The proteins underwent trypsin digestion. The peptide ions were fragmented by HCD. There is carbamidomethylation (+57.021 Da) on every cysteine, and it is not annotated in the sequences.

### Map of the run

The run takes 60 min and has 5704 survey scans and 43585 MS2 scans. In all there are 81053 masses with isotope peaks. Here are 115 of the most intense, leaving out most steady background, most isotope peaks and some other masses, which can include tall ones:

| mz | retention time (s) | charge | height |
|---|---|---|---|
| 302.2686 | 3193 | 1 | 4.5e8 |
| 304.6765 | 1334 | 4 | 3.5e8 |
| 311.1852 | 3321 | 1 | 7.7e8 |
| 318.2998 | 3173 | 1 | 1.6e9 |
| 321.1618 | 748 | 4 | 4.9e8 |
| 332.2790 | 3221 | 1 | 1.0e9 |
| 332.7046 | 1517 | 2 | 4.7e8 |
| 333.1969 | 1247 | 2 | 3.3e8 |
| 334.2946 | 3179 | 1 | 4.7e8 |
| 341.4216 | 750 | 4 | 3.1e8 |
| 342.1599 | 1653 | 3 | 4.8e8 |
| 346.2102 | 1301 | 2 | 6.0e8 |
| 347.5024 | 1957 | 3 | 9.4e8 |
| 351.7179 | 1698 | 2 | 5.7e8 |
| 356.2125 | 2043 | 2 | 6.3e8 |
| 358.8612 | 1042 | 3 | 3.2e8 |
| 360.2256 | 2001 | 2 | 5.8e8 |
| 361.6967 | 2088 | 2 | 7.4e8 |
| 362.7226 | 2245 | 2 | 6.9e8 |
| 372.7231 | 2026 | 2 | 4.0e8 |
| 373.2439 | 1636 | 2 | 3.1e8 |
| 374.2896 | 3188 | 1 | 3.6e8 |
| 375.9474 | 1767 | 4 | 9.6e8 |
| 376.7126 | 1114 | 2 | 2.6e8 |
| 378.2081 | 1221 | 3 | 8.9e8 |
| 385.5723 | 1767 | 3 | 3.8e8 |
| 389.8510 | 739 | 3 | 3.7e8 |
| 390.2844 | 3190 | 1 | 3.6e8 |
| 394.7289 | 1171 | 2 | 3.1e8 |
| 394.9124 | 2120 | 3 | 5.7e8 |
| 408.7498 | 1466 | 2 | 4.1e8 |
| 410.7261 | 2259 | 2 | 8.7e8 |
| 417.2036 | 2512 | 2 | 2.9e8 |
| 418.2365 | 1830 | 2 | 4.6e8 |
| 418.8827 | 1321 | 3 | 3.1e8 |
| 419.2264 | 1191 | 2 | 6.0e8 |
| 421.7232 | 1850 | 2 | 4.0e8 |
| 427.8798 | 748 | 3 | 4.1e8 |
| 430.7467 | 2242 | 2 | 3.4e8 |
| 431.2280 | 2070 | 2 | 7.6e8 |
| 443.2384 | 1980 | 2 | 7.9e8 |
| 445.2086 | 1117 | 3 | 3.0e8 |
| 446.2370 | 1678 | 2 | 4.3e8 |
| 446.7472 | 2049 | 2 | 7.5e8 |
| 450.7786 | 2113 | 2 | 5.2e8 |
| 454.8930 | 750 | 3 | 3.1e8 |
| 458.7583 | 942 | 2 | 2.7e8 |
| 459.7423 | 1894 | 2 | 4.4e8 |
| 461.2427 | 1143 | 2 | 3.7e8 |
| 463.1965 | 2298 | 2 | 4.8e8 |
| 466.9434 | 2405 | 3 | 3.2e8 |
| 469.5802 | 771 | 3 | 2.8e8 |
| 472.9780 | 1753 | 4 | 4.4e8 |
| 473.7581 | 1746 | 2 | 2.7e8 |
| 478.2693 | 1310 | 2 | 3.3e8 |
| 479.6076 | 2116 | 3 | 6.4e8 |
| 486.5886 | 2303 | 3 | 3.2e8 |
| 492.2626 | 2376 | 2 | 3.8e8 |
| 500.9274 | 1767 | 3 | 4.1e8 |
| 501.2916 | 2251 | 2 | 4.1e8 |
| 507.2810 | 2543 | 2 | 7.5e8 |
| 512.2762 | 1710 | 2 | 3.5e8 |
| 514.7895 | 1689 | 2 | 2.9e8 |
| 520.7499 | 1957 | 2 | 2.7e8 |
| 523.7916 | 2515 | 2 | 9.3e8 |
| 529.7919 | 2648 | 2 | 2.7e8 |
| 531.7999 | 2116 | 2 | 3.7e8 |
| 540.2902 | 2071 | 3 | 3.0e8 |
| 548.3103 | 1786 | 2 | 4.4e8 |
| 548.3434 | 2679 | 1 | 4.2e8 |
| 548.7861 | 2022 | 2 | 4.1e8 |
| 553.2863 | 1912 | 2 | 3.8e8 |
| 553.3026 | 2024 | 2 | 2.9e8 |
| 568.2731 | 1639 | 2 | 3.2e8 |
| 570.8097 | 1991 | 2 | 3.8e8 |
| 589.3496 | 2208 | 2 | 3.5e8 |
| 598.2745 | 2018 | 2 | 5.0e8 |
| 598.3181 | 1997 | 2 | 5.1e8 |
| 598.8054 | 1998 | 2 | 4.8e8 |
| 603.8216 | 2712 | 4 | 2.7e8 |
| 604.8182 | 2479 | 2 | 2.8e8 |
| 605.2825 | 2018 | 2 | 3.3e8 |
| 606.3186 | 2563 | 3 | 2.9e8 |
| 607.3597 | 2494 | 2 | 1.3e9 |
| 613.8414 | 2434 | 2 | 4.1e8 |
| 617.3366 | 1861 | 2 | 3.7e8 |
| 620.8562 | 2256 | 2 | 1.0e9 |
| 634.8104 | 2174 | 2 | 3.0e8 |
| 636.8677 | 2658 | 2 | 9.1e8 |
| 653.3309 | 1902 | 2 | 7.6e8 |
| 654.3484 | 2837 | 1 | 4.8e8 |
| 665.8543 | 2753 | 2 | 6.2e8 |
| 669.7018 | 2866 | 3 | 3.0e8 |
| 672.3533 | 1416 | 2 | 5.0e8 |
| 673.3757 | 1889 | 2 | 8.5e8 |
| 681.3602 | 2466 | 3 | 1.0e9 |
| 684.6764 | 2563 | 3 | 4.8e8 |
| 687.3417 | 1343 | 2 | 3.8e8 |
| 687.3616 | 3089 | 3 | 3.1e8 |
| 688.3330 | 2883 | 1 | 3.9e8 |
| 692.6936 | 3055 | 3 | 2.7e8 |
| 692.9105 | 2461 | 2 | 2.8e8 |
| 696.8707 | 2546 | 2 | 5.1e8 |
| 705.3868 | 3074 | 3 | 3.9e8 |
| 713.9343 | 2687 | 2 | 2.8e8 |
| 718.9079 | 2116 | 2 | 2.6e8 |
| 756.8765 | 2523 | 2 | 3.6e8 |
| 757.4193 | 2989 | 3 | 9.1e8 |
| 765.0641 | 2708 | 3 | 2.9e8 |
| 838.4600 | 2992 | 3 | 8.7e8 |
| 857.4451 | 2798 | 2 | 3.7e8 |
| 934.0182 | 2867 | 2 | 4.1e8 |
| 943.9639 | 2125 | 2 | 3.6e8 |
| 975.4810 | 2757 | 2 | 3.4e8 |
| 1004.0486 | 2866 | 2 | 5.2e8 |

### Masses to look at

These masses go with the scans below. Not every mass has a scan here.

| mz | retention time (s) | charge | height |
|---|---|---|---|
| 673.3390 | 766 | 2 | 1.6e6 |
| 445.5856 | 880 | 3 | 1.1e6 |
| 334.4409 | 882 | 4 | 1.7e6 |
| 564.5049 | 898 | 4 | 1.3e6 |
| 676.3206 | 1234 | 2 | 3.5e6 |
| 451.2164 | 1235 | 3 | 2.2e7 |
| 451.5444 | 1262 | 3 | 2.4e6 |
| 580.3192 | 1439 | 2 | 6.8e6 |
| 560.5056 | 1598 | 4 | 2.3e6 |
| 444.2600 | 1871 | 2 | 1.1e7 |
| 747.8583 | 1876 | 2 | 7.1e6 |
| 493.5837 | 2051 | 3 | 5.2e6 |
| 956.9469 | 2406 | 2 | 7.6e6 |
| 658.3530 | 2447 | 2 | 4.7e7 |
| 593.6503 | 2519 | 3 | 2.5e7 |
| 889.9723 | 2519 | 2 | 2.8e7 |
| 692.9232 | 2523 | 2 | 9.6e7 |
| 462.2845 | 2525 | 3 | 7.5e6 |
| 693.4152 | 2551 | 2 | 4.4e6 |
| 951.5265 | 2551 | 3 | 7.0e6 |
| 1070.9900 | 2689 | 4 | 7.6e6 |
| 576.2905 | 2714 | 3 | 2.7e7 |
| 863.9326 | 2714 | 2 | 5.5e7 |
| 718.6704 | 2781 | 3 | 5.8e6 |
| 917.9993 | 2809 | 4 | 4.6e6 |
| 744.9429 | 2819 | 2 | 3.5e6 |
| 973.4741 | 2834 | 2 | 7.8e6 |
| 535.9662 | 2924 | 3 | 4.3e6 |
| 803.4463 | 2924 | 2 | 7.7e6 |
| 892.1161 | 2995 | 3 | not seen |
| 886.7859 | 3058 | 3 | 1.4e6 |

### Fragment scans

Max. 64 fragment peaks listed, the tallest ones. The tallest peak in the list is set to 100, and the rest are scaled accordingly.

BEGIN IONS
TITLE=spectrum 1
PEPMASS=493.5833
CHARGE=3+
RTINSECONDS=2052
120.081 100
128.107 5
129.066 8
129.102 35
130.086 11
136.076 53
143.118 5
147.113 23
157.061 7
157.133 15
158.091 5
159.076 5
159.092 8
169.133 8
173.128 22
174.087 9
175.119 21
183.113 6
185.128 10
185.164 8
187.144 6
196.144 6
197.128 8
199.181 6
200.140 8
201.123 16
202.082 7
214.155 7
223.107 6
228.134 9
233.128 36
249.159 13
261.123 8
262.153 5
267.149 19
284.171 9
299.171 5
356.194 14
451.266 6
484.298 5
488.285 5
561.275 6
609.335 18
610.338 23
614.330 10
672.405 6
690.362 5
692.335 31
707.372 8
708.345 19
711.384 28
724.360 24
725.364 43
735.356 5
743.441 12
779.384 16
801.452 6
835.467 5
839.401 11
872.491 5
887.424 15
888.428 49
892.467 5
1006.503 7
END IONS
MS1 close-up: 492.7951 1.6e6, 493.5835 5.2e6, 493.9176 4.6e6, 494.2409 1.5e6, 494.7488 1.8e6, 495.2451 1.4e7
Interpreted peaks: 120.081 Imm-F, 129.102 y1-H2O, 130.086 y1-NH3, 136.076 Imm-Y, 147.113 y1, 174.087 a2, 202.082 b2, 284.171 y2, 299.171 internal-ALN, 561.275 y4, 708.345 y5, 779.384 y6, 892.467 y7, 1006.503 y8
Sequence: NSSALNLAFNYHK (prob. 0.99)

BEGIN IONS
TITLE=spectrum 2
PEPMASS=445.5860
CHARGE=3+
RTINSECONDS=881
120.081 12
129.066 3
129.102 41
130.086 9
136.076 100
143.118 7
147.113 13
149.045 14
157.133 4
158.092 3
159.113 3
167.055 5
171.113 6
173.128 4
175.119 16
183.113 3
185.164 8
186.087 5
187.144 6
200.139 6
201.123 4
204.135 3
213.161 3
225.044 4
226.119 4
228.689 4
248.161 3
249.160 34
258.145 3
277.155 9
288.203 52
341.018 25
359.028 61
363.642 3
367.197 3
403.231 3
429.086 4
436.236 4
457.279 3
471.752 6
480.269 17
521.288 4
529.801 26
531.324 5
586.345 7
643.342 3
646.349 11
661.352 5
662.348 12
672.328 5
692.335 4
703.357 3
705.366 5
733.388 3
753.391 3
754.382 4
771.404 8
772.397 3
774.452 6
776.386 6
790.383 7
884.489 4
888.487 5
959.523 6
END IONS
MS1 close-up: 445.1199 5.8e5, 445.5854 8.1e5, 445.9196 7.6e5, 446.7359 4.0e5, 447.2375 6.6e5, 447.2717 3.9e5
Interpreted peaks: 136.076 Imm-Y, 143.118 internal-VA-CO, 158.092 y1-NH3, 171.113 internal-VA, 175.119 y1, 185.164 internal-LV-CO, 186.087 internal-AN, 213.161 internal-LV, 249.160 a2, 277.155 b2, 288.203 y2, 403.231 y3, 436.236 y7-NH3++, 471.752 y8-NH3++, 480.269 y8++, 521.288 y9-NH3++, 529.801 y9++, 531.324 y4, 586.345 y10++, 646.349 y5, 774.452 y6, 888.487 y7, 959.523 y8
Sequence: YLVANKDKDIR (prob. 0.99)

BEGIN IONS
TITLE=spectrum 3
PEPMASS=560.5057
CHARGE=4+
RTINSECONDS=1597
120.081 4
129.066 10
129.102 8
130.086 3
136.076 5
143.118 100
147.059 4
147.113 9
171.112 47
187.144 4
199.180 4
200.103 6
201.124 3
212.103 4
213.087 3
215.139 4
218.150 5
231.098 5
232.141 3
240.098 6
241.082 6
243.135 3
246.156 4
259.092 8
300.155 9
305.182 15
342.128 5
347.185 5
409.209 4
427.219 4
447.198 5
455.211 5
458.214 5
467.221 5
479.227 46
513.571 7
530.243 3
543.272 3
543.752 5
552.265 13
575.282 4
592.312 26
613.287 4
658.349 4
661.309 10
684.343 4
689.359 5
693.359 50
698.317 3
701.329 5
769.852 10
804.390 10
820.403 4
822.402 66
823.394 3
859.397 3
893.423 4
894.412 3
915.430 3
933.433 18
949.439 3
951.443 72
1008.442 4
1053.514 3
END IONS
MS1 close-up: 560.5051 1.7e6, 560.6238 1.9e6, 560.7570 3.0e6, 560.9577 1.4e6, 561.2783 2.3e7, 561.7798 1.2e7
Interpreted peaks: 240.098 b2-H2O, 241.082 b2-NH3, 246.156 y2, 513.571 y13+++, 543.752 y9++, 613.287 y16+++, 661.309 y18+++, 689.359 y6, 701.329 y12++, 769.852 y13++, 820.403 y7, 949.439 y8
Sequence: EQGSDAIHDTVHEMAKDEAR (prob. 0.90)

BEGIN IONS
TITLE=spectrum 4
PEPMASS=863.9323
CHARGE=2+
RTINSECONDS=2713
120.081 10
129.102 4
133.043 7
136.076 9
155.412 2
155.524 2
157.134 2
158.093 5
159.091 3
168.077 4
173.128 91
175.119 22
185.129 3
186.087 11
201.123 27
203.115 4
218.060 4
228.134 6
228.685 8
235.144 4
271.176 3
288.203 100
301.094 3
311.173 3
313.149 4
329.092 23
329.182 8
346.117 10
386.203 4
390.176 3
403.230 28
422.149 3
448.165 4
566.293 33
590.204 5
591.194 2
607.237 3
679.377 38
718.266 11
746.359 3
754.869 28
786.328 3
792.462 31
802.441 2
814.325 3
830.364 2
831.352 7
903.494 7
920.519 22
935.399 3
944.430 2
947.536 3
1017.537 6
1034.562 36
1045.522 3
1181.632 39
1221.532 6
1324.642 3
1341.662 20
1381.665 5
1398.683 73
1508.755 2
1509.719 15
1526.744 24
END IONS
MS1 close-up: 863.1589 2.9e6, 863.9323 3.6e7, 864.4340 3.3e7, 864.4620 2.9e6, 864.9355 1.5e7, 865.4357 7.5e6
Interpreted peaks: 120.081 Imm-F, 133.043 Imm-C(cam), 136.076 Imm-Y, 158.093 y1-NH3, 173.128 a2, 175.119 y1, 186.087 internal-QG, 201.123 b2, 218.060 internal-GC, 228.134 internal-VQ, 271.176 y2-NH3, 288.203 y2, 311.173 b3-H2O, 329.182 b3, 346.117 internal-QGC, 386.203 b4, 390.176 internal-FNQ, 403.230 y3, 422.149 internal-CFN, 566.293 y4, 679.377 y5, 754.869 y12-H2O++, 792.462 y6, 903.494 y7-NH3, 920.519 y7, 935.399 b8, 1017.537 y8-NH3, 1034.562 y8, 1181.632 y9, 1324.642 b11, 1341.662 y10, 1381.665 y11-NH3, 1398.683 y11, 1509.719 y12-NH3, 1526.744 y12
Sequence: TVQGCFNQLLYDIR (prob. 0.99)

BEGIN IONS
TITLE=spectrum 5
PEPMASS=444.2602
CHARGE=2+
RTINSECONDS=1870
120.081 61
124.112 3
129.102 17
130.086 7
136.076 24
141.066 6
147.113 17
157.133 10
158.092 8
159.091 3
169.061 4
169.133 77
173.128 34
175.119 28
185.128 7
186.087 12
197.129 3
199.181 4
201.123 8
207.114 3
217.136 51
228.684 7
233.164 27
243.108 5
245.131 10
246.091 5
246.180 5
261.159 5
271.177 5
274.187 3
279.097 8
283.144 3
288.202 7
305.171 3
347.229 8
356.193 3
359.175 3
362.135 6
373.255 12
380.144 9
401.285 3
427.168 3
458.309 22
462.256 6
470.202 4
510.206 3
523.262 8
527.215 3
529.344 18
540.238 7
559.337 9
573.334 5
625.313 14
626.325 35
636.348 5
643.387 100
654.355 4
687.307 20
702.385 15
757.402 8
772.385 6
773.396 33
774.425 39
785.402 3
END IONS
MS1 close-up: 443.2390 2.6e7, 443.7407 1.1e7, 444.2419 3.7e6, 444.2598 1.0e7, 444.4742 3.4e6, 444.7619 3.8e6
Interpreted peaks: 158.092 y1-NH3, 175.119 y1, 217.136 a2, 243.108 internal-NAG, 245.131 b2, 271.177 y2-NH3, 288.202 y2, 356.193 internal-NAGL, 359.175 b3, 401.285 y3, 458.309 y4, 470.202 b5-NH3, 529.344 y5, 643.387 y6, 757.402 y7-NH3, 774.425 y7
Sequence: LMNAGLIR (prob. 0.98)

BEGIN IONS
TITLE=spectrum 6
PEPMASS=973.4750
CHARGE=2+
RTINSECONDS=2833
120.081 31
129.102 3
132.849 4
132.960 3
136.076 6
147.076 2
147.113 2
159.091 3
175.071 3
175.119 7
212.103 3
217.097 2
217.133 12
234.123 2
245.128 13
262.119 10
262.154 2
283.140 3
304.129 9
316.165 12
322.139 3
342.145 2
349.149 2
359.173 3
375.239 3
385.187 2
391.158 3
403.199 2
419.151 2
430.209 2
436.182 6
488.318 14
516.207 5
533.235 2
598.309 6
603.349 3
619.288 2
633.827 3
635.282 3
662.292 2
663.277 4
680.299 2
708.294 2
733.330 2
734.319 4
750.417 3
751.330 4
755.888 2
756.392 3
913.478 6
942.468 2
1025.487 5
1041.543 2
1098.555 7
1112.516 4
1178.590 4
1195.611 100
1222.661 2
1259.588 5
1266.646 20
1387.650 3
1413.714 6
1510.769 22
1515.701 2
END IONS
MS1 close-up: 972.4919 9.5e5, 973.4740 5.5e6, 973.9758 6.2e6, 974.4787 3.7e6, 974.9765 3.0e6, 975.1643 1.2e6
Interpreted peaks: 120.081 Imm-F, 136.076 Imm-Y, 147.076 a2, 175.071 b2, 175.119 y1, 212.103 internal-NP, 217.133 internal-PF-CO, 234.123 internal-FN-CO, 245.128 internal-PF, 262.119 internal-FN, 283.140 internal-PGQ, 304.129 b3-H2O, 316.165 internal-PFA, 322.139 b3, 349.149 internal-SFN, 359.173 internal-FNP, 375.239 y3, 419.151 b4-NH3, 430.209 internal-NPFA, 436.182 b4, 488.318 y4, 516.207 b5-NH3, 533.235 b5, 598.309 y10++, 603.349 y5, 633.827 y11++, 662.292 b6-H2O, 663.277 b6-NH3, 680.299 b6, 708.294 internal-PGQYFD, 733.330 b7-H2O, 734.319 b7-NH3, 750.417 y6, 755.888 y13++, 756.392 y13++ isotope, 913.478 y7, 1041.543 y8, 1098.555 y9, 1178.590 y10-NH3, 1195.611 y10, 1266.646 y11, 1413.714 y12, 1510.769 y13
Sequence: SSFNPFAPGQYFDLSIR (prob. 0.99)

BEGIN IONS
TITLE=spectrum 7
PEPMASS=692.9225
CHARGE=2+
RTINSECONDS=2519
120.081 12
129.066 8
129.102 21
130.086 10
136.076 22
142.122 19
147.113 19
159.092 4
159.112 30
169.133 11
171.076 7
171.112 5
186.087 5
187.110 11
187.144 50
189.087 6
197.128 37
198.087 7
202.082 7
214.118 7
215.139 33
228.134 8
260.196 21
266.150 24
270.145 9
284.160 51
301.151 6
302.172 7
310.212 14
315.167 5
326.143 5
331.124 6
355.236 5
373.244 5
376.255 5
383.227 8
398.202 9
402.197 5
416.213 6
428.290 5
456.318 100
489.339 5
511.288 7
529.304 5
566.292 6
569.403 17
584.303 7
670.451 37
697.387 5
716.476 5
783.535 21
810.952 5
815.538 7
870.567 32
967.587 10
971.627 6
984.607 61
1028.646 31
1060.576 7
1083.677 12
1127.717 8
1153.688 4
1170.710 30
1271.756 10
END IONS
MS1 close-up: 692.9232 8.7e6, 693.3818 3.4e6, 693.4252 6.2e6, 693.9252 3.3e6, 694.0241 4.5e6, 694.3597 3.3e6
Interpreted peaks: 129.102 y1-H2O, 130.086 y1-NH3, 147.113 y1, 159.112 internal-SV-CO, 171.076 internal-TS-H2O, 187.110 internal-SV, 187.144 a2, 189.087 internal-TS, 197.128 b2-H2O, 202.082 internal-NS, 214.118 internal-VN, 215.139 b2, 260.196 y2, 284.160 b3-H2O, 301.151 internal-SVN, 302.172 b3, 310.212 internal-LPV, 315.167 internal-NSL, 383.227 b4-H2O, 402.197 internal-TSVN, 416.213 internal-NSLT, 456.318 y4, 569.403 y5, 584.303 b6-H2O, 670.451 y6, 697.387 b7-H2O, 783.535 y7, 870.567 y8, 967.587 y9-NH3, 984.607 y9, 1083.677 y10, 1153.688 y11-NH3, 1170.710 y11, 1271.756 y12
Sequence: ITSVNSLTLPVLK (prob. 0.99)

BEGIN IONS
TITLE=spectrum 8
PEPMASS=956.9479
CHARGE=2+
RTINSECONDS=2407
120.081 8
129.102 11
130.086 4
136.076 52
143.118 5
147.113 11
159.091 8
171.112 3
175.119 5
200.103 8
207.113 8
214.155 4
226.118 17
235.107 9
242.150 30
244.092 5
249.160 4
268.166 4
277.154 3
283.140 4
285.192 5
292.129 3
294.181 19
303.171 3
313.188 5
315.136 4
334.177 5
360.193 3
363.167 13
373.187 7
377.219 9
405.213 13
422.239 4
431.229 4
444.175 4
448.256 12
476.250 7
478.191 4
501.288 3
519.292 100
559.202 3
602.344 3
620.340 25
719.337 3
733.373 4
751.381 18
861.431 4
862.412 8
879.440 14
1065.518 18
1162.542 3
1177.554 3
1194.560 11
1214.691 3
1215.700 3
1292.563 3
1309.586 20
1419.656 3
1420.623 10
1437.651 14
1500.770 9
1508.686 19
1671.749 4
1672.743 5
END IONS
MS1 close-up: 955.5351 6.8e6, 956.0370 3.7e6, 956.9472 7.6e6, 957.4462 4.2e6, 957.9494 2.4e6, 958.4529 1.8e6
Interpreted peaks: 120.081 Imm-F, 129.102 y1-H2O, 130.086 y1-NH3, 136.076 Imm-Y, 143.118 internal-GI-CO, 147.113 y1, 159.091 Imm-W, 171.112 internal-GI, 200.103 internal-AQ, 207.113 internal-YA-CO, 214.155 a3, 226.118 internal-PQ, 235.107 internal-YA, 242.150 b3, 244.092 internal-QD, 277.154 y2-NH3, 294.181 y2, 334.177 internal-GIY, 363.167 internal-YAQ, 373.187 internal-PQF, 377.219 a4, 405.213 b4, 422.239 y3, 444.175 internal-AQDE, 448.256 a5, 476.250 b5, 478.191 internal-YAQD, 519.292 y4, 620.340 y5, 719.337 b7, 733.373 y6-H2O, 751.381 y6, 861.431 y7-H2O, 862.412 y7-NH3, 879.440 y7, 1065.518 y8, 1194.560 y9, 1292.563 y10-NH3, 1309.586 y10, 1420.623 y11-NH3, 1437.651 y11, 1508.686 y12, 1671.749 y13, 1672.743 y13 isotope
Sequence: AGIYAQDEWQMTPQFK (prob. 0.99)

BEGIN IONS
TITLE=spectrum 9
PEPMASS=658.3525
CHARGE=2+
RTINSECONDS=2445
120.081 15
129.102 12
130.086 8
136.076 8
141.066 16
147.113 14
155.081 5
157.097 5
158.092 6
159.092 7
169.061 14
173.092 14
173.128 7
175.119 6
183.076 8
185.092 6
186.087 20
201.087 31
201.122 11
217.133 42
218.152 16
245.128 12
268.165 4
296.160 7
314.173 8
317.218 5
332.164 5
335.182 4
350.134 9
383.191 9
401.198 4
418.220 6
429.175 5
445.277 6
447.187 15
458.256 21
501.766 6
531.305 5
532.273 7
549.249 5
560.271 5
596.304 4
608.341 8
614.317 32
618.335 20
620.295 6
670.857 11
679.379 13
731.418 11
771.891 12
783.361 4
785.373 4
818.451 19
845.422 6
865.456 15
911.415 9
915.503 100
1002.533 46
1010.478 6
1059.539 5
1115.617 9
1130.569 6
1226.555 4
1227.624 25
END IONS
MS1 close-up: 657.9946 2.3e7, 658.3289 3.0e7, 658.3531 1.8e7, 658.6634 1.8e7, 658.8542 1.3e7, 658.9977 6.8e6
Interpreted peaks: 157.097 internal-SP-CO, 158.092 y1-NH3, 159.092 Imm-W, 173.092 a2, 173.128 internal-LS-CO, 175.119 y1, 183.076 b2-H2O, 185.092 internal-SP, 201.087 b2, 201.122 internal-LS, 296.160 b3-H2O, 314.173 b3, 383.191 b4-H2O, 401.198 b4, 418.220 y3, 458.256 y8++, 501.766 y9++, 531.305 y4, 618.335 y5, 731.418 y6, 818.451 y7, 915.503 y8, 1002.533 y9, 1115.617 y10
Sequence: EALSPSLSLGWR (prob. 0.70); alternatively EAISPSVTLGWR (prob. 0.30)

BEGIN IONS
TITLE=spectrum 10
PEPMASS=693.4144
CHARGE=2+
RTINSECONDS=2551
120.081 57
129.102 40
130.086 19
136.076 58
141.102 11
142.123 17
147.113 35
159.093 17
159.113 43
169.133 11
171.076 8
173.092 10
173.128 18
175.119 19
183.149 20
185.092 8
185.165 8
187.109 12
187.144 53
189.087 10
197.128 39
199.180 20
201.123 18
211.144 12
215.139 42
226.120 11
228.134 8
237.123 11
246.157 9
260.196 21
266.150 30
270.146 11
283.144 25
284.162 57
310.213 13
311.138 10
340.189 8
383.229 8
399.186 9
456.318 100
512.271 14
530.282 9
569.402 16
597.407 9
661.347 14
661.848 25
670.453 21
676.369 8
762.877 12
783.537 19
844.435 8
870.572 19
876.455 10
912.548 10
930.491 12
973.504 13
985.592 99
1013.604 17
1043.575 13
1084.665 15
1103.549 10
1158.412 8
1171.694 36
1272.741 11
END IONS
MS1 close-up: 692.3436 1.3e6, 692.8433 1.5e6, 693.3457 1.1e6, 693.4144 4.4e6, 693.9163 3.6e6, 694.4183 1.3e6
Relative to scan 7, this peptide measures about 0.98 Da heavier. The peaks in common include scan 7's b2, y1, y2, y4, y5, y6, y7 and y8. Shifted by that mass: that scan's y9 to 985.592, y10 to 1084.665, y11 to 1171.694, y12 to 1272.741.
Interpreted peaks: 129.102 y1-H2O, 130.086 y1-NH3, 147.113 y1, 159.113 internal-SV-CO, 171.076 internal-TS-H2O, 173.128 internal-SL-CO, 183.149 internal-LP-CO, 187.109 internal-SV, 187.144 a2, 189.087 internal-TS, 197.128 b2-H2O, 201.123 internal-SL, 211.144 internal-LP, 215.139 b2, 260.196 y2, 284.162 b3-H2O, 310.213 internal-LPV, 383.229 b4-H2O, 456.318 y4, 569.402 y5, 670.453 y6, 783.537 y7, 870.572 y8, 985.592 y9, 1084.665 y10, 1171.694 y11, 1272.741 y12
Sequence: ITSVN[Deamidated]SLTLPVLK (prob. 0.99)

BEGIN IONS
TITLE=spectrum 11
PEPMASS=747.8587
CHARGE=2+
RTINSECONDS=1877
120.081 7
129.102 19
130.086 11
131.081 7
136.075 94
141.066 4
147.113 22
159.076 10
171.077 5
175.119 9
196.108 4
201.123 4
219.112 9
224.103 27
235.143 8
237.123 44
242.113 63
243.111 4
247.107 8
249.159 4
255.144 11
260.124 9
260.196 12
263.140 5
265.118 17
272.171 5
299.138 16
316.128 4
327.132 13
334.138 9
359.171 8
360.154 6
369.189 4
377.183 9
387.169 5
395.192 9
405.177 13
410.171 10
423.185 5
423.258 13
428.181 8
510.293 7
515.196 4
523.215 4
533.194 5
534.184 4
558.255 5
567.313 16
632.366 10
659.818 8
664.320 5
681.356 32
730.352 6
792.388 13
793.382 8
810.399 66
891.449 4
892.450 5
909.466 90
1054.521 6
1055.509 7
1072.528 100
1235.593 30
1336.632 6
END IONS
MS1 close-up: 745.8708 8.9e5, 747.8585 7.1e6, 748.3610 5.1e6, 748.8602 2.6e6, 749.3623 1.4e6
Interpreted peaks: 129.102 y1-H2O, 130.086 y1-NH3, 131.081 a2, 136.075 Imm-Y, 141.066 b2-H2O, 147.113 y1, 159.076 b2, 235.143 internal-YV-CO, 237.123 internal-TY-CO, 242.113 b3-H2O, 247.107 internal-TY-H2O, 260.124 b3, 260.196 y2, 263.140 internal-YV, 265.118 internal-TY, 299.138 internal-YY-CO, 327.132 internal-YY, 395.192 a4, 405.177 b4-H2O, 410.171 internal-TYY-H2O, 423.185 b4, 423.258 y3, 428.181 internal-TYY, 510.293 y4, 567.313 y5, 659.818 y11-H2O++, 681.356 y6, 792.388 y7-H2O, 810.399 y7, 891.449 y8-H2O, 909.466 y8, 1054.521 y9-H2O, 1055.509 y9-NH3, 1072.528 y9, 1235.593 y10, 1336.632 y11
Sequence: ASTYYVENGSYLK (prob. 0.99)

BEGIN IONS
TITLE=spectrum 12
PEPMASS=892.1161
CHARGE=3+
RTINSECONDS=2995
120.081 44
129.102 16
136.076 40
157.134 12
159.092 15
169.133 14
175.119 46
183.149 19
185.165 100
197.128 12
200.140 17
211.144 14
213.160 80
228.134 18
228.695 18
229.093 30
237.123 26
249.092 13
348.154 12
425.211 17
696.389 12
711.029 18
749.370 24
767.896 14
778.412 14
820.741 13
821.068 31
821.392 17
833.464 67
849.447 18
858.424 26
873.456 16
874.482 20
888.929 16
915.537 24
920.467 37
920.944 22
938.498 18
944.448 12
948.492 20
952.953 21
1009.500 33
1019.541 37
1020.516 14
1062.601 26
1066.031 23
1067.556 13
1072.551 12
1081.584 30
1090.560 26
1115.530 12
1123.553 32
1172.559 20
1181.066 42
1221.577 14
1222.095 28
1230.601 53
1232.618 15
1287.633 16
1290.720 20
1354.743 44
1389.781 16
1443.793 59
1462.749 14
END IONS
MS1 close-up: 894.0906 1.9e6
Interpreted peaks: 120.081 Imm-F, 136.076 Imm-Y, 159.092 Imm-W, 175.119 y1, 237.123 a2, 348.154 b3-H2O, 915.537 y8, 1062.601 y9, 1081.584 y19++, 1290.720 y11, 1389.781 y12
Sequence: TYTM[Oxidation]PVTASWMVDLFGNLLSQKR (prob. 0.75); alternatively TYTMPVTASWM[Oxidation]VDLFGNLLSQKR (prob. 0.15)

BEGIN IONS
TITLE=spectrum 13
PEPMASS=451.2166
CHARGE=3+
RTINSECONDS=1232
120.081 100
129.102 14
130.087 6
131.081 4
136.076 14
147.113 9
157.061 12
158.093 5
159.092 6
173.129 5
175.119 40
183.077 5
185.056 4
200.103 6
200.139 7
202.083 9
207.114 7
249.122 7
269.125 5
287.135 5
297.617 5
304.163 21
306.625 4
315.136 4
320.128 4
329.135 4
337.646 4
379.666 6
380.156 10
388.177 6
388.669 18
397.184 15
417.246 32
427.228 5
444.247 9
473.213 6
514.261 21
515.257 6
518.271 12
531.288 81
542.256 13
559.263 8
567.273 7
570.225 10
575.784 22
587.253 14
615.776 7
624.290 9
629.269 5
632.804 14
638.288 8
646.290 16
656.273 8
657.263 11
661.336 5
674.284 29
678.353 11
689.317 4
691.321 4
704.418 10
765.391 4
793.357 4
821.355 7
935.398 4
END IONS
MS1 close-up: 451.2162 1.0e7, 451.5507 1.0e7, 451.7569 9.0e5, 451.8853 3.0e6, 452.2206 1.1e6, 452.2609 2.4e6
Interpreted peaks: 120.081 Imm-F, 158.093 y1-NH3, 175.119 y1, 185.056 b2-NH3, 202.083 b2, 287.135 y2-NH3, 304.163 y2, 329.135 b6-NH3++, 337.646 b6++, 417.246 y3, 473.213 b4, 514.261 y4-NH3, 518.271 y8++, 531.288 y4, 559.263 a5, 567.273 y9-NH3++, 570.225 b5-NH3, 575.784 y9++, 587.253 b5, 624.290 y10-NH3++, 632.804 y10++, 646.290 a6, 656.273 b6-H2O, 657.263 b6-NH3, 661.336 y5-NH3, 674.284 b6, 678.353 y5, 765.391 y6, 793.357 a7, 821.355 b7, 935.398 b8
Sequence: SNDRNSFNLER (prob. 0.99)

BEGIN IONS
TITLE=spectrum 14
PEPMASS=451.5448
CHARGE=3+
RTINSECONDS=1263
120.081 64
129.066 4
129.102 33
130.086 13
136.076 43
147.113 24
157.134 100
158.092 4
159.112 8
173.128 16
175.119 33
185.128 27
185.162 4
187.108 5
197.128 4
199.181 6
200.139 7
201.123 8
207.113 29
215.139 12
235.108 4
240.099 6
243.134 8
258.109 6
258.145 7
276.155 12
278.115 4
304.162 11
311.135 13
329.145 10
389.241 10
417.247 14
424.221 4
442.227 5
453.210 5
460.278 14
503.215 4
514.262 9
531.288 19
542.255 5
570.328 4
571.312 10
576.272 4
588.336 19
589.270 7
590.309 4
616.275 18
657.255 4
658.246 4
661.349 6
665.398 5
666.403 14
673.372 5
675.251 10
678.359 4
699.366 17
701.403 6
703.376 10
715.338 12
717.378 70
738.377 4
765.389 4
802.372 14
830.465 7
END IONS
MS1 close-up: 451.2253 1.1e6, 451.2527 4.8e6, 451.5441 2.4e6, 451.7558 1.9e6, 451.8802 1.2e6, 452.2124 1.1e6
Relative to scan 13, the neutral mass is about 0.98 Da heavier. Recurring here: that scan's y1, y2, y3, y4, y5 and y6. Shifted by that mass, divided by the ion's charge: scan 13's y9++ to 576.272.
Interpreted peaks: 120.081 Imm-F, 158.092 y1-NH3, 175.119 y1, 304.162 y2, 417.247 y3, 514.262 y4-NH3, 531.288 y4, 576.272 y9++, 657.255 b6-H2O, 658.246 b6-NH3, 678.359 y5, 765.389 y6
Sequence: SNDRN[Deamidated]SFNLER (prob. 0.90); alternatively SN[Deamidated]DRNSFNLER (prob. 0.05)

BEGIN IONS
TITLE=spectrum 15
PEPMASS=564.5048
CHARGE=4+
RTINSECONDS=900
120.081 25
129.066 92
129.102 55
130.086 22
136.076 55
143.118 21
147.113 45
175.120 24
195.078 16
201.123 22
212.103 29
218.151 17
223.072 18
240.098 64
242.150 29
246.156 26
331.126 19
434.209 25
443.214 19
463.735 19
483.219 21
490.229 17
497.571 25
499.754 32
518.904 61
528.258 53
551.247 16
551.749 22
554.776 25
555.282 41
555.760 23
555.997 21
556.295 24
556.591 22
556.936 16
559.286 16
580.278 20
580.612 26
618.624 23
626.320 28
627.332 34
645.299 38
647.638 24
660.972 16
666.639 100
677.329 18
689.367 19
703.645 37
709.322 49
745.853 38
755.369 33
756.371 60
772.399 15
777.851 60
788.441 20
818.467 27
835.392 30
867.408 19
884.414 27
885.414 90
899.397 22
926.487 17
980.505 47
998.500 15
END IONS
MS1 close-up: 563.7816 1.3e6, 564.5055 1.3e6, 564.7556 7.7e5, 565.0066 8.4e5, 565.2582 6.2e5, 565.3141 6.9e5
Relative to scan 3, this peptide measures about 16.00 Da heavier. Shared peaks include scan 3's y2 and y6. Moved by the same mass, divided by the ion's charge: that scan's y9++ to 551.749, y12++ to 709.322, y13++ to 777.851, y13+++ to 518.904, y16+++ to 618.624.
Interpreted peaks: 175.120 y1, 240.098 b2-H2O, 246.156 y2, 331.126 internal-GSDA, 483.219 y8++, 490.229 y4, 518.904 y13+++, 551.749 y9++, 556.591 y14+++, 580.278 y15+++, 580.612 y15+++ isotope, 618.624 y16+++, 647.638 y17+++, 666.639 y18+++, 689.367 y6, 709.322 y12++, 745.853 y13-CH4SO++, 772.399 y7-CH4SO, 777.851 y13++
Sequence: EQGSDAIHDTVHEM[Oxidation]AKDEAR (prob. 0.99)

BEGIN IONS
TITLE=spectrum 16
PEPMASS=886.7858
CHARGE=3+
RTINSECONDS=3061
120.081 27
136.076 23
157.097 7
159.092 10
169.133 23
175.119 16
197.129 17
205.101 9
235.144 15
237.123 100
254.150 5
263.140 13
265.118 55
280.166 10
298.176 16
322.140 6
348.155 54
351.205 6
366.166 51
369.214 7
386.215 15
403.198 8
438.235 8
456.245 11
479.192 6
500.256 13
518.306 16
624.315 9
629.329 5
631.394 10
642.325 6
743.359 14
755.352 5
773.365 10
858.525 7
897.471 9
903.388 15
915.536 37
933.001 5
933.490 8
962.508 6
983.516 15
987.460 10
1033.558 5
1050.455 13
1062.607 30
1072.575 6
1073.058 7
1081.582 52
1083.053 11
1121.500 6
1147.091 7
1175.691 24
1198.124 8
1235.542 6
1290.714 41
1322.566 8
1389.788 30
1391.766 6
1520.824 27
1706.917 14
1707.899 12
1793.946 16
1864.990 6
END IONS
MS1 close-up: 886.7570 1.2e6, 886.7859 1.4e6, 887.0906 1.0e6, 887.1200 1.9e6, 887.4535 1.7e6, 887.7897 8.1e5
Interpreted peaks: 120.081 Imm-F, 136.076 Imm-Y, 159.092 Imm-W, 169.133 internal-PV-CO, 175.119 y1, 197.129 internal-PV, 237.123 a2, 265.118 b2, 280.166 internal-PVT-H2O, 298.176 internal-PVT, 348.155 b3-H2O, 366.166 b3, 369.214 internal-PVTA, 456.245 internal-PVTAS, 479.192 b4-H2O, 518.306 y4, 631.394 y5, 642.325 internal-PVTASW, 858.525 y7, 897.471 y15++, 915.536 y8, 933.001 y16++, 983.516 y17++, 1062.607 y9, 1072.575 y19-H2O++, 1073.058 y19-NH3++, 1081.582 y19++, 1147.091 y20++, 1175.691 y10, 1290.714 y11, 1389.788 y12, 1520.824 y13, 1706.917 y14, 1793.946 y15, 1864.990 y16
Sequence: TYTMPVTASWMVDLFGNLLSQKR (prob. 0.99)

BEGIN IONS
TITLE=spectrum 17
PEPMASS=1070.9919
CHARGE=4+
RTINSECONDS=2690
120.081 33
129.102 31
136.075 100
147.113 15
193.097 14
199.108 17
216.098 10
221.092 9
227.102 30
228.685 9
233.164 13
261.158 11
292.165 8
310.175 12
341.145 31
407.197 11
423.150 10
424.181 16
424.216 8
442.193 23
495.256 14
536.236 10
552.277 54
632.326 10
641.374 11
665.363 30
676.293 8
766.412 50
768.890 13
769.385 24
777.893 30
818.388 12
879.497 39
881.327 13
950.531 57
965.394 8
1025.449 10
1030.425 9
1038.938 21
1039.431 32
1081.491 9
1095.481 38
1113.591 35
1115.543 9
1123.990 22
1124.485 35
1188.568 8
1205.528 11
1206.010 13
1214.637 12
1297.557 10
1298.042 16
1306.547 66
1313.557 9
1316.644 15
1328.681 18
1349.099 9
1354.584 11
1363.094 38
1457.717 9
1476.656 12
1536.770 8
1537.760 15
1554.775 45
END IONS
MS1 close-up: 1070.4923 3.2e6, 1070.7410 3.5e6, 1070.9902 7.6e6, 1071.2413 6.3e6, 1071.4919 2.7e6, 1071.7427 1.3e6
Interpreted peaks: 120.081 Imm-F, 129.102 y1-H2O, 136.075 Imm-Y, 147.113 y1, 193.097 internal-GY-CO, 199.108 internal-PE-CO, 216.098 internal-NT, 221.092 internal-GY, 227.102 internal-PE, 233.164 internal-FI-CO, 261.158 internal-FI, 292.165 b2, 310.175 y2, 341.145 internal-PEN, 407.197 b3, 423.150 internal-GYSD, 424.216 y3, 442.193 internal-PENT, 495.256 y4, 552.277 y5, 665.363 y6, 676.293 internal-PENTYA, 766.412 y7, 768.890 y14-H2O++, 769.385 y14-NH3++, 777.893 y14++, 879.497 y8, 950.531 y9, 965.394 b16++, 1030.425 b17-NH3++, 1038.938 b17++, 1039.431 b17++ isotope, 1095.481 b18++, 1113.591 y10, 1123.990 b19++, 1124.485 b19++ isotope, 1205.528 b20++, 1214.637 y11, 1297.557 b22-H2O++, 1298.042 b22-NH3++, 1306.547 b22++, 1313.557 b11, 1328.681 y12, 1354.584 b23-NH3++, 1363.094 b23++, 1457.717 y13, 1536.770 y14-H2O, 1537.760 y14-NH3, 1554.775 y14
Sequence: YKDMNNDGFIDDRDETFIGYSDIPENTYALTLGANYK selected as M+2 (prob. 0.99)

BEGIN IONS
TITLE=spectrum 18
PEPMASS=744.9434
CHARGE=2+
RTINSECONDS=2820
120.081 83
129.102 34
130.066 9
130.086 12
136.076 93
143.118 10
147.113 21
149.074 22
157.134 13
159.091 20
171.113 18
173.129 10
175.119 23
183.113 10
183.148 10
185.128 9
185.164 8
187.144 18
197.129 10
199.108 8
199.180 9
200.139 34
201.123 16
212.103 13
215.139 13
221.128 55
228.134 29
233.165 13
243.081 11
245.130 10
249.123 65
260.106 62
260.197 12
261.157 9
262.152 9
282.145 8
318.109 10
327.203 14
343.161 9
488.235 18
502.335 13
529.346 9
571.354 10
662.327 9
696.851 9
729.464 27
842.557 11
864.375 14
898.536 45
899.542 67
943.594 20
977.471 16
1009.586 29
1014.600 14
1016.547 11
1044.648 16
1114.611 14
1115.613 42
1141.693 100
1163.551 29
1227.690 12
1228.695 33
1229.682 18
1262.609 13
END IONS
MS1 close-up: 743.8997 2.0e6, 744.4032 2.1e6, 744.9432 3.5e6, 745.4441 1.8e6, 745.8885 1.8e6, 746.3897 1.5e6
Interpreted peaks: 120.081 Imm-F, 175.119 y1, 221.128 a2, 249.123 b2, 529.346 y5, 571.354 y11++, 729.464 y7, 842.557 y8, 943.594 y9, 1044.648 y10, 1141.693 y11
Sequence: TFVPTTISIILAGR (prob. 0.99)

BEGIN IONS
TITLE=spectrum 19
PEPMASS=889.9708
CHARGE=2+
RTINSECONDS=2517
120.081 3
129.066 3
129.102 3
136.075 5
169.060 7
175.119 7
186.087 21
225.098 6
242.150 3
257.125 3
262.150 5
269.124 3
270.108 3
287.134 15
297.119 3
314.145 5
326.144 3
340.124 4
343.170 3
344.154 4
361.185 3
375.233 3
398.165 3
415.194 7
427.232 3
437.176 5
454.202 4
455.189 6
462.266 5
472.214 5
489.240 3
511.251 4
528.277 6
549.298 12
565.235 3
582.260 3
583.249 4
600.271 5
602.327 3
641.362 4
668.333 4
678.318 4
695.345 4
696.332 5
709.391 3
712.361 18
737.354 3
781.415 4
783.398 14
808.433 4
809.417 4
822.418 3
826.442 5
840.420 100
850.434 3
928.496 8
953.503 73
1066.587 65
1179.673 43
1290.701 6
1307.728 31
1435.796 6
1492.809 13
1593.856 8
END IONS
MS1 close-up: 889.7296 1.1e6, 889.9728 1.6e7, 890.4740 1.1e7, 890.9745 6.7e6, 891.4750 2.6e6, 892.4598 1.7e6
Interpreted peaks: 129.066 internal-GA, 136.075 Imm-Y, 169.060 b2-NH3, 175.119 y1, 186.087 b2, 242.150 internal-QL, 257.125 internal-QQ, 262.150 y2, 269.124 b3-H2O, 270.108 b3-NH3, 287.134 b3, 314.145 internal-GQQ, 326.144 b4-H2O, 344.154 b4, 375.233 y3, 415.194 internal-QTGQ, 427.232 internal-GQQL, 454.202 b5-H2O, 455.189 b5-NH3, 462.266 y4, 472.214 b5, 549.298 y5, 582.260 b6-H2O, 583.249 b6-NH3, 600.271 b6, 695.345 b7-H2O, 696.332 b7-NH3, 709.391 y13-H2O++, 712.361 y6, 783.398 y7, 808.433 b8-H2O, 809.417 b8-NH3, 826.442 b8, 840.420 y8, 953.503 y9, 1066.587 y10, 1179.673 y11, 1290.701 y12-NH3, 1307.728 y12, 1435.796 y13, 1492.809 y14, 1593.856 y15
Sequence: GQTGQQLLLGAYSSLSR (prob. 0.99)

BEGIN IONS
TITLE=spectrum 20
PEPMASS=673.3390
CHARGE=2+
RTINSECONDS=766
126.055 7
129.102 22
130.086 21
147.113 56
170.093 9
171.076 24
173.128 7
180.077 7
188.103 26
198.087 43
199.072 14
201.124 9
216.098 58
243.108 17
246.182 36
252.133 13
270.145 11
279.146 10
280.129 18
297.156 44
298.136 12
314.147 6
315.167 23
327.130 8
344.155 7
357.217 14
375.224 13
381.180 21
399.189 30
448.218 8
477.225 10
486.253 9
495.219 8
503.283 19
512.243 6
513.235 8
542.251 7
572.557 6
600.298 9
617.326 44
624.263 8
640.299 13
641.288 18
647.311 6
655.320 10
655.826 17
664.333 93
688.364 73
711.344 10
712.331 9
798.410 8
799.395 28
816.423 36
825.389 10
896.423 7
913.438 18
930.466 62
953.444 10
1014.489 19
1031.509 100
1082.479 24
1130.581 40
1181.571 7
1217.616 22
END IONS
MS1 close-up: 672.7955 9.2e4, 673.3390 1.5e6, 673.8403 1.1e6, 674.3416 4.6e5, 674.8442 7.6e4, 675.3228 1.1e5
Interpreted peaks: 129.102 y1-H2O, 130.086 y1-NH3, 147.113 y1, 173.128 internal-VT-CO, 188.103 a2, 198.087 b2-H2O, 199.072 b2-NH3, 201.124 internal-VT, 216.098 b2, 243.108 internal-NQ, 246.182 y2, 297.156 b3-H2O, 314.147 internal-NQA, 315.167 b3, 344.155 internal-TNQ, 357.217 y3-H2O, 375.224 y3, 399.189 b4-NH3, 486.253 y4-NH3, 503.283 y4, 512.243 b5-H2O, 513.235 b5-NH3, 600.298 y5-NH3, 617.326 y5, 640.299 b6-H2O, 641.288 b6-NH3, 664.333 precursor-H2O++, 688.364 y6, 711.344 b7-H2O, 712.331 b7-NH3, 798.410 y7-H2O, 799.395 y7-NH3, 816.423 y7, 825.389 b8-H2O, 913.438 y8-NH3, 930.466 y8, 953.444 b9-H2O, 1014.489 y9-NH3, 1031.509 y9, 1082.479 b10-H2O, 1130.581 y10, 1217.616 y11
Sequence: QSVTNQANQEVK (prob. 0.99)

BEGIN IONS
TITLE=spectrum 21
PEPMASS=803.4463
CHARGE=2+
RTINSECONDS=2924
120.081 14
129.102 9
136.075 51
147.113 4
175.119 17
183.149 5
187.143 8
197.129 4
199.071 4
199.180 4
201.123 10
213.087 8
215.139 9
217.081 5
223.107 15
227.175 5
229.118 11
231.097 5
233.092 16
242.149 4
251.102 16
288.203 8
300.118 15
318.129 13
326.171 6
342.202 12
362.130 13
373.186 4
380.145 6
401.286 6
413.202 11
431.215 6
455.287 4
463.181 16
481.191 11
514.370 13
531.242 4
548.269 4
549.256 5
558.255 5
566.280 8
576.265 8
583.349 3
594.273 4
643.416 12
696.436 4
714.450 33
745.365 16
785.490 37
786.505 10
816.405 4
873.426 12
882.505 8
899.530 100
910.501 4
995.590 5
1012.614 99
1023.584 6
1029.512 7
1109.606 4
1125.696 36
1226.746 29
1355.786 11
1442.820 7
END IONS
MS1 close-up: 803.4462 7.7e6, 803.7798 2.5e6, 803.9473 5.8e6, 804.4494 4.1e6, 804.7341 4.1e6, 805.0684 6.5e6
Interpreted peaks: 136.075 Imm-Y, 175.119 y1, 187.143 internal-TL-CO, 197.129 internal-TL-H2O, 199.071 internal-SE-H2O, 199.180 internal-LL-CO, 213.087 internal-ET-H2O, 215.139 internal-TL, 217.081 internal-SE, 223.107 a2, 227.175 internal-LL, 231.097 internal-ET, 233.092 b2-H2O, 251.102 b2, 288.203 y2, 300.118 internal-SET-H2O, 318.129 internal-SET, 362.130 b3-H2O, 380.145 b3, 401.286 y3, 431.215 internal-SETL, 463.181 b4-H2O, 481.191 b4, 514.370 y4, 566.280 a5, 576.265 b5-H2O, 594.273 b5, 643.416 y5, 696.436 y6-H2O, 714.450 y6, 785.490 y7, 882.505 y8-NH3, 899.530 y8, 995.590 y9-NH3, 1012.614 y9, 1125.696 y10, 1226.746 y11, 1355.786 y12, 1442.820 y13
Sequence: YSETLLNAAELILR (prob. 0.99)

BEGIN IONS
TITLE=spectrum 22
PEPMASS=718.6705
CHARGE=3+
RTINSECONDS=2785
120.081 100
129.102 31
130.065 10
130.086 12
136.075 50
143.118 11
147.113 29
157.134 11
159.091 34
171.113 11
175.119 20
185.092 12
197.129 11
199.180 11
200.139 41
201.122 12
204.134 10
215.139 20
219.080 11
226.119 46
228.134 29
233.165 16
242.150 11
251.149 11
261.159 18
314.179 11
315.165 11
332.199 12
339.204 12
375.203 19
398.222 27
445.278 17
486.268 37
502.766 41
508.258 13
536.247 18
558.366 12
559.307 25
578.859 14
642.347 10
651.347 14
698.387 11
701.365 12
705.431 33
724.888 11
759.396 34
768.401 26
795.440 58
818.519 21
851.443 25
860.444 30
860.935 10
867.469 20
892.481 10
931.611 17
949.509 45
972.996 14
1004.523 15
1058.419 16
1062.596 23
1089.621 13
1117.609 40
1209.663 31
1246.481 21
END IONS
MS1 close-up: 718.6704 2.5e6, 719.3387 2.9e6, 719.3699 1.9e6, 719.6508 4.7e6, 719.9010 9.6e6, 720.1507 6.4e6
Interpreted peaks: 120.081 Imm-F, 129.102 y1-H2O, 130.086 y1-NH3, 136.075 Imm-Y, 147.113 y1, 159.091 Imm-W, 226.119 internal-PGA, 251.149 b2, 339.204 internal-IPGA, 398.222 b3, 536.247 internal-PGAFY, 698.387 y6, 795.440 y7, 1058.419 b8, 1246.481 b10
Sequence: IHFEWDDDMGIPGAFYIK (prob. 0.90)

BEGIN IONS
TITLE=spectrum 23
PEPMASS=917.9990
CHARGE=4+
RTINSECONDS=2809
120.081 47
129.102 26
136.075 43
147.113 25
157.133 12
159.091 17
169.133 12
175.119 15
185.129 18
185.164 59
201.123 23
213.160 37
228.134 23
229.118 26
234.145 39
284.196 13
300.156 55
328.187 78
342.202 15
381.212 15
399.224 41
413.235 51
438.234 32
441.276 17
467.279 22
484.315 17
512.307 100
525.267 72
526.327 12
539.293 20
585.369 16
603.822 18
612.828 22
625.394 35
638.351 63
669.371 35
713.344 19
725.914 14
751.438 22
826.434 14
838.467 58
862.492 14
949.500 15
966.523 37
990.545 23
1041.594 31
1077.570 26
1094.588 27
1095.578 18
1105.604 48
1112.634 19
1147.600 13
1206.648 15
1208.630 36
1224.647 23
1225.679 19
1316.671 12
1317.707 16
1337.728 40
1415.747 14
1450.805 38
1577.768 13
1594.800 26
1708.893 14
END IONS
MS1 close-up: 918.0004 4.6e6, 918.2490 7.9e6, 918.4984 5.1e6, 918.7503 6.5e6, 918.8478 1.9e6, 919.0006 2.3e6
Interpreted peaks: 120.081 Imm-F, 129.102 y1-H2O, 147.113 y1, 157.133 internal-LA-CO, 185.129 internal-LA, 185.164 a2, 201.123 internal-LS, 213.160 b2, 229.118 internal-LD, 234.145 y2, 300.156 internal-DLA, 328.187 b3, 342.202 internal-LDL, 381.212 y3, 438.234 y4, 441.276 b4, 484.315 a5, 512.307 b5, 525.267 y5, 625.394 b6, 638.351 y6, 751.438 y7, 838.467 y8, 949.500 y9-NH3, 966.523 y9, 1094.588 y10, 1208.630 y11, 1577.768 y15-NH3
Sequence: VLDLAIPVNRPGQIQSFLLSGNQNQQSILSGFSK (prob. 0.50); alternatively VLDLAIPVNRPGQLQSFLLSGNQNQQSILSGFSK (prob. 0.50)

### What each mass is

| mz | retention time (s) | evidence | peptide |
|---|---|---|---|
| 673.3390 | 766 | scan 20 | QSVTNQANQEVK |
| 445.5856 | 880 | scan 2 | YLVANKDKDIR |
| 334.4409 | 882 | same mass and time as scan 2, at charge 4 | YLVANKDKDIR |
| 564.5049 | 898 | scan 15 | EQGSDAIHDTVHEM[Oxidation]AKDEAR |
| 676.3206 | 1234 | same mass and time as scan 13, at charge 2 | SNDRNSFNLER |
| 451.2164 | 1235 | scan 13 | SNDRNSFNLER |
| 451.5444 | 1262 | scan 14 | SNDRN[Deamidated]SFNLER (site uncertain) |
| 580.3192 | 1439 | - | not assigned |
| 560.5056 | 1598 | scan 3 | EQGSDAIHDTVHEMAKDEAR |
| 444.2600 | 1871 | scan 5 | LMNAGLIR |
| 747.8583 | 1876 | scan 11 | ASTYYVENGSYLK |
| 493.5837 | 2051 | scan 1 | NSSALNLAFNYHK |
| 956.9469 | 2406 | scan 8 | AGIYAQDEWQMTPQFK |
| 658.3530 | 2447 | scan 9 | EALSPSLSLGWR (uncertain) |
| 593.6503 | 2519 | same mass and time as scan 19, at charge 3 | GQTGQQLLLGAYSSLSR |
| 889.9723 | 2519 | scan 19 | GQTGQQLLLGAYSSLSR |
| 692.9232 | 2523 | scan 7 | ITSVNSLTLPVLK |
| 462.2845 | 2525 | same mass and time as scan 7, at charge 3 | ITSVNSLTLPVLK |
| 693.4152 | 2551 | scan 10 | ITSVN[Deamidated]SLTLPVLK |
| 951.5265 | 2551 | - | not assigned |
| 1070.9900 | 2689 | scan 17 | YKDMNNDGFIDDRDETFIGYSDIPENTYALTLGANYK selected as M+2 |
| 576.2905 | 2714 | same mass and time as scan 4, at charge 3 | TVQGCFNQLLYDIR |
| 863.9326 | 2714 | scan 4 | TVQGCFNQLLYDIR |
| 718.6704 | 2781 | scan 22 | IHFEWDDDMGIPGAFYIK |
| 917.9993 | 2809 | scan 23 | VLDLAIPVNRPGQIQSFLLSGNQNQQSILSGFSK (I or L uncertain) |
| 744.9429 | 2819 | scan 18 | TFVPTTISIILAGR |
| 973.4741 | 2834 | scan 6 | SSFNPFAPGQYFDLSIR |
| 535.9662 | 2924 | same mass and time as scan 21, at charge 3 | YSETLLNAAELILR |
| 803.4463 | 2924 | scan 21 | YSETLLNAAELILR |
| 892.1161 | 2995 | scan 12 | TYTM[Oxidation]PVTASWMVDLFGNLLSQKR (site uncertain) |
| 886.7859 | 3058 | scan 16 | TYTMPVTASWMVDLFGNLLSQKR |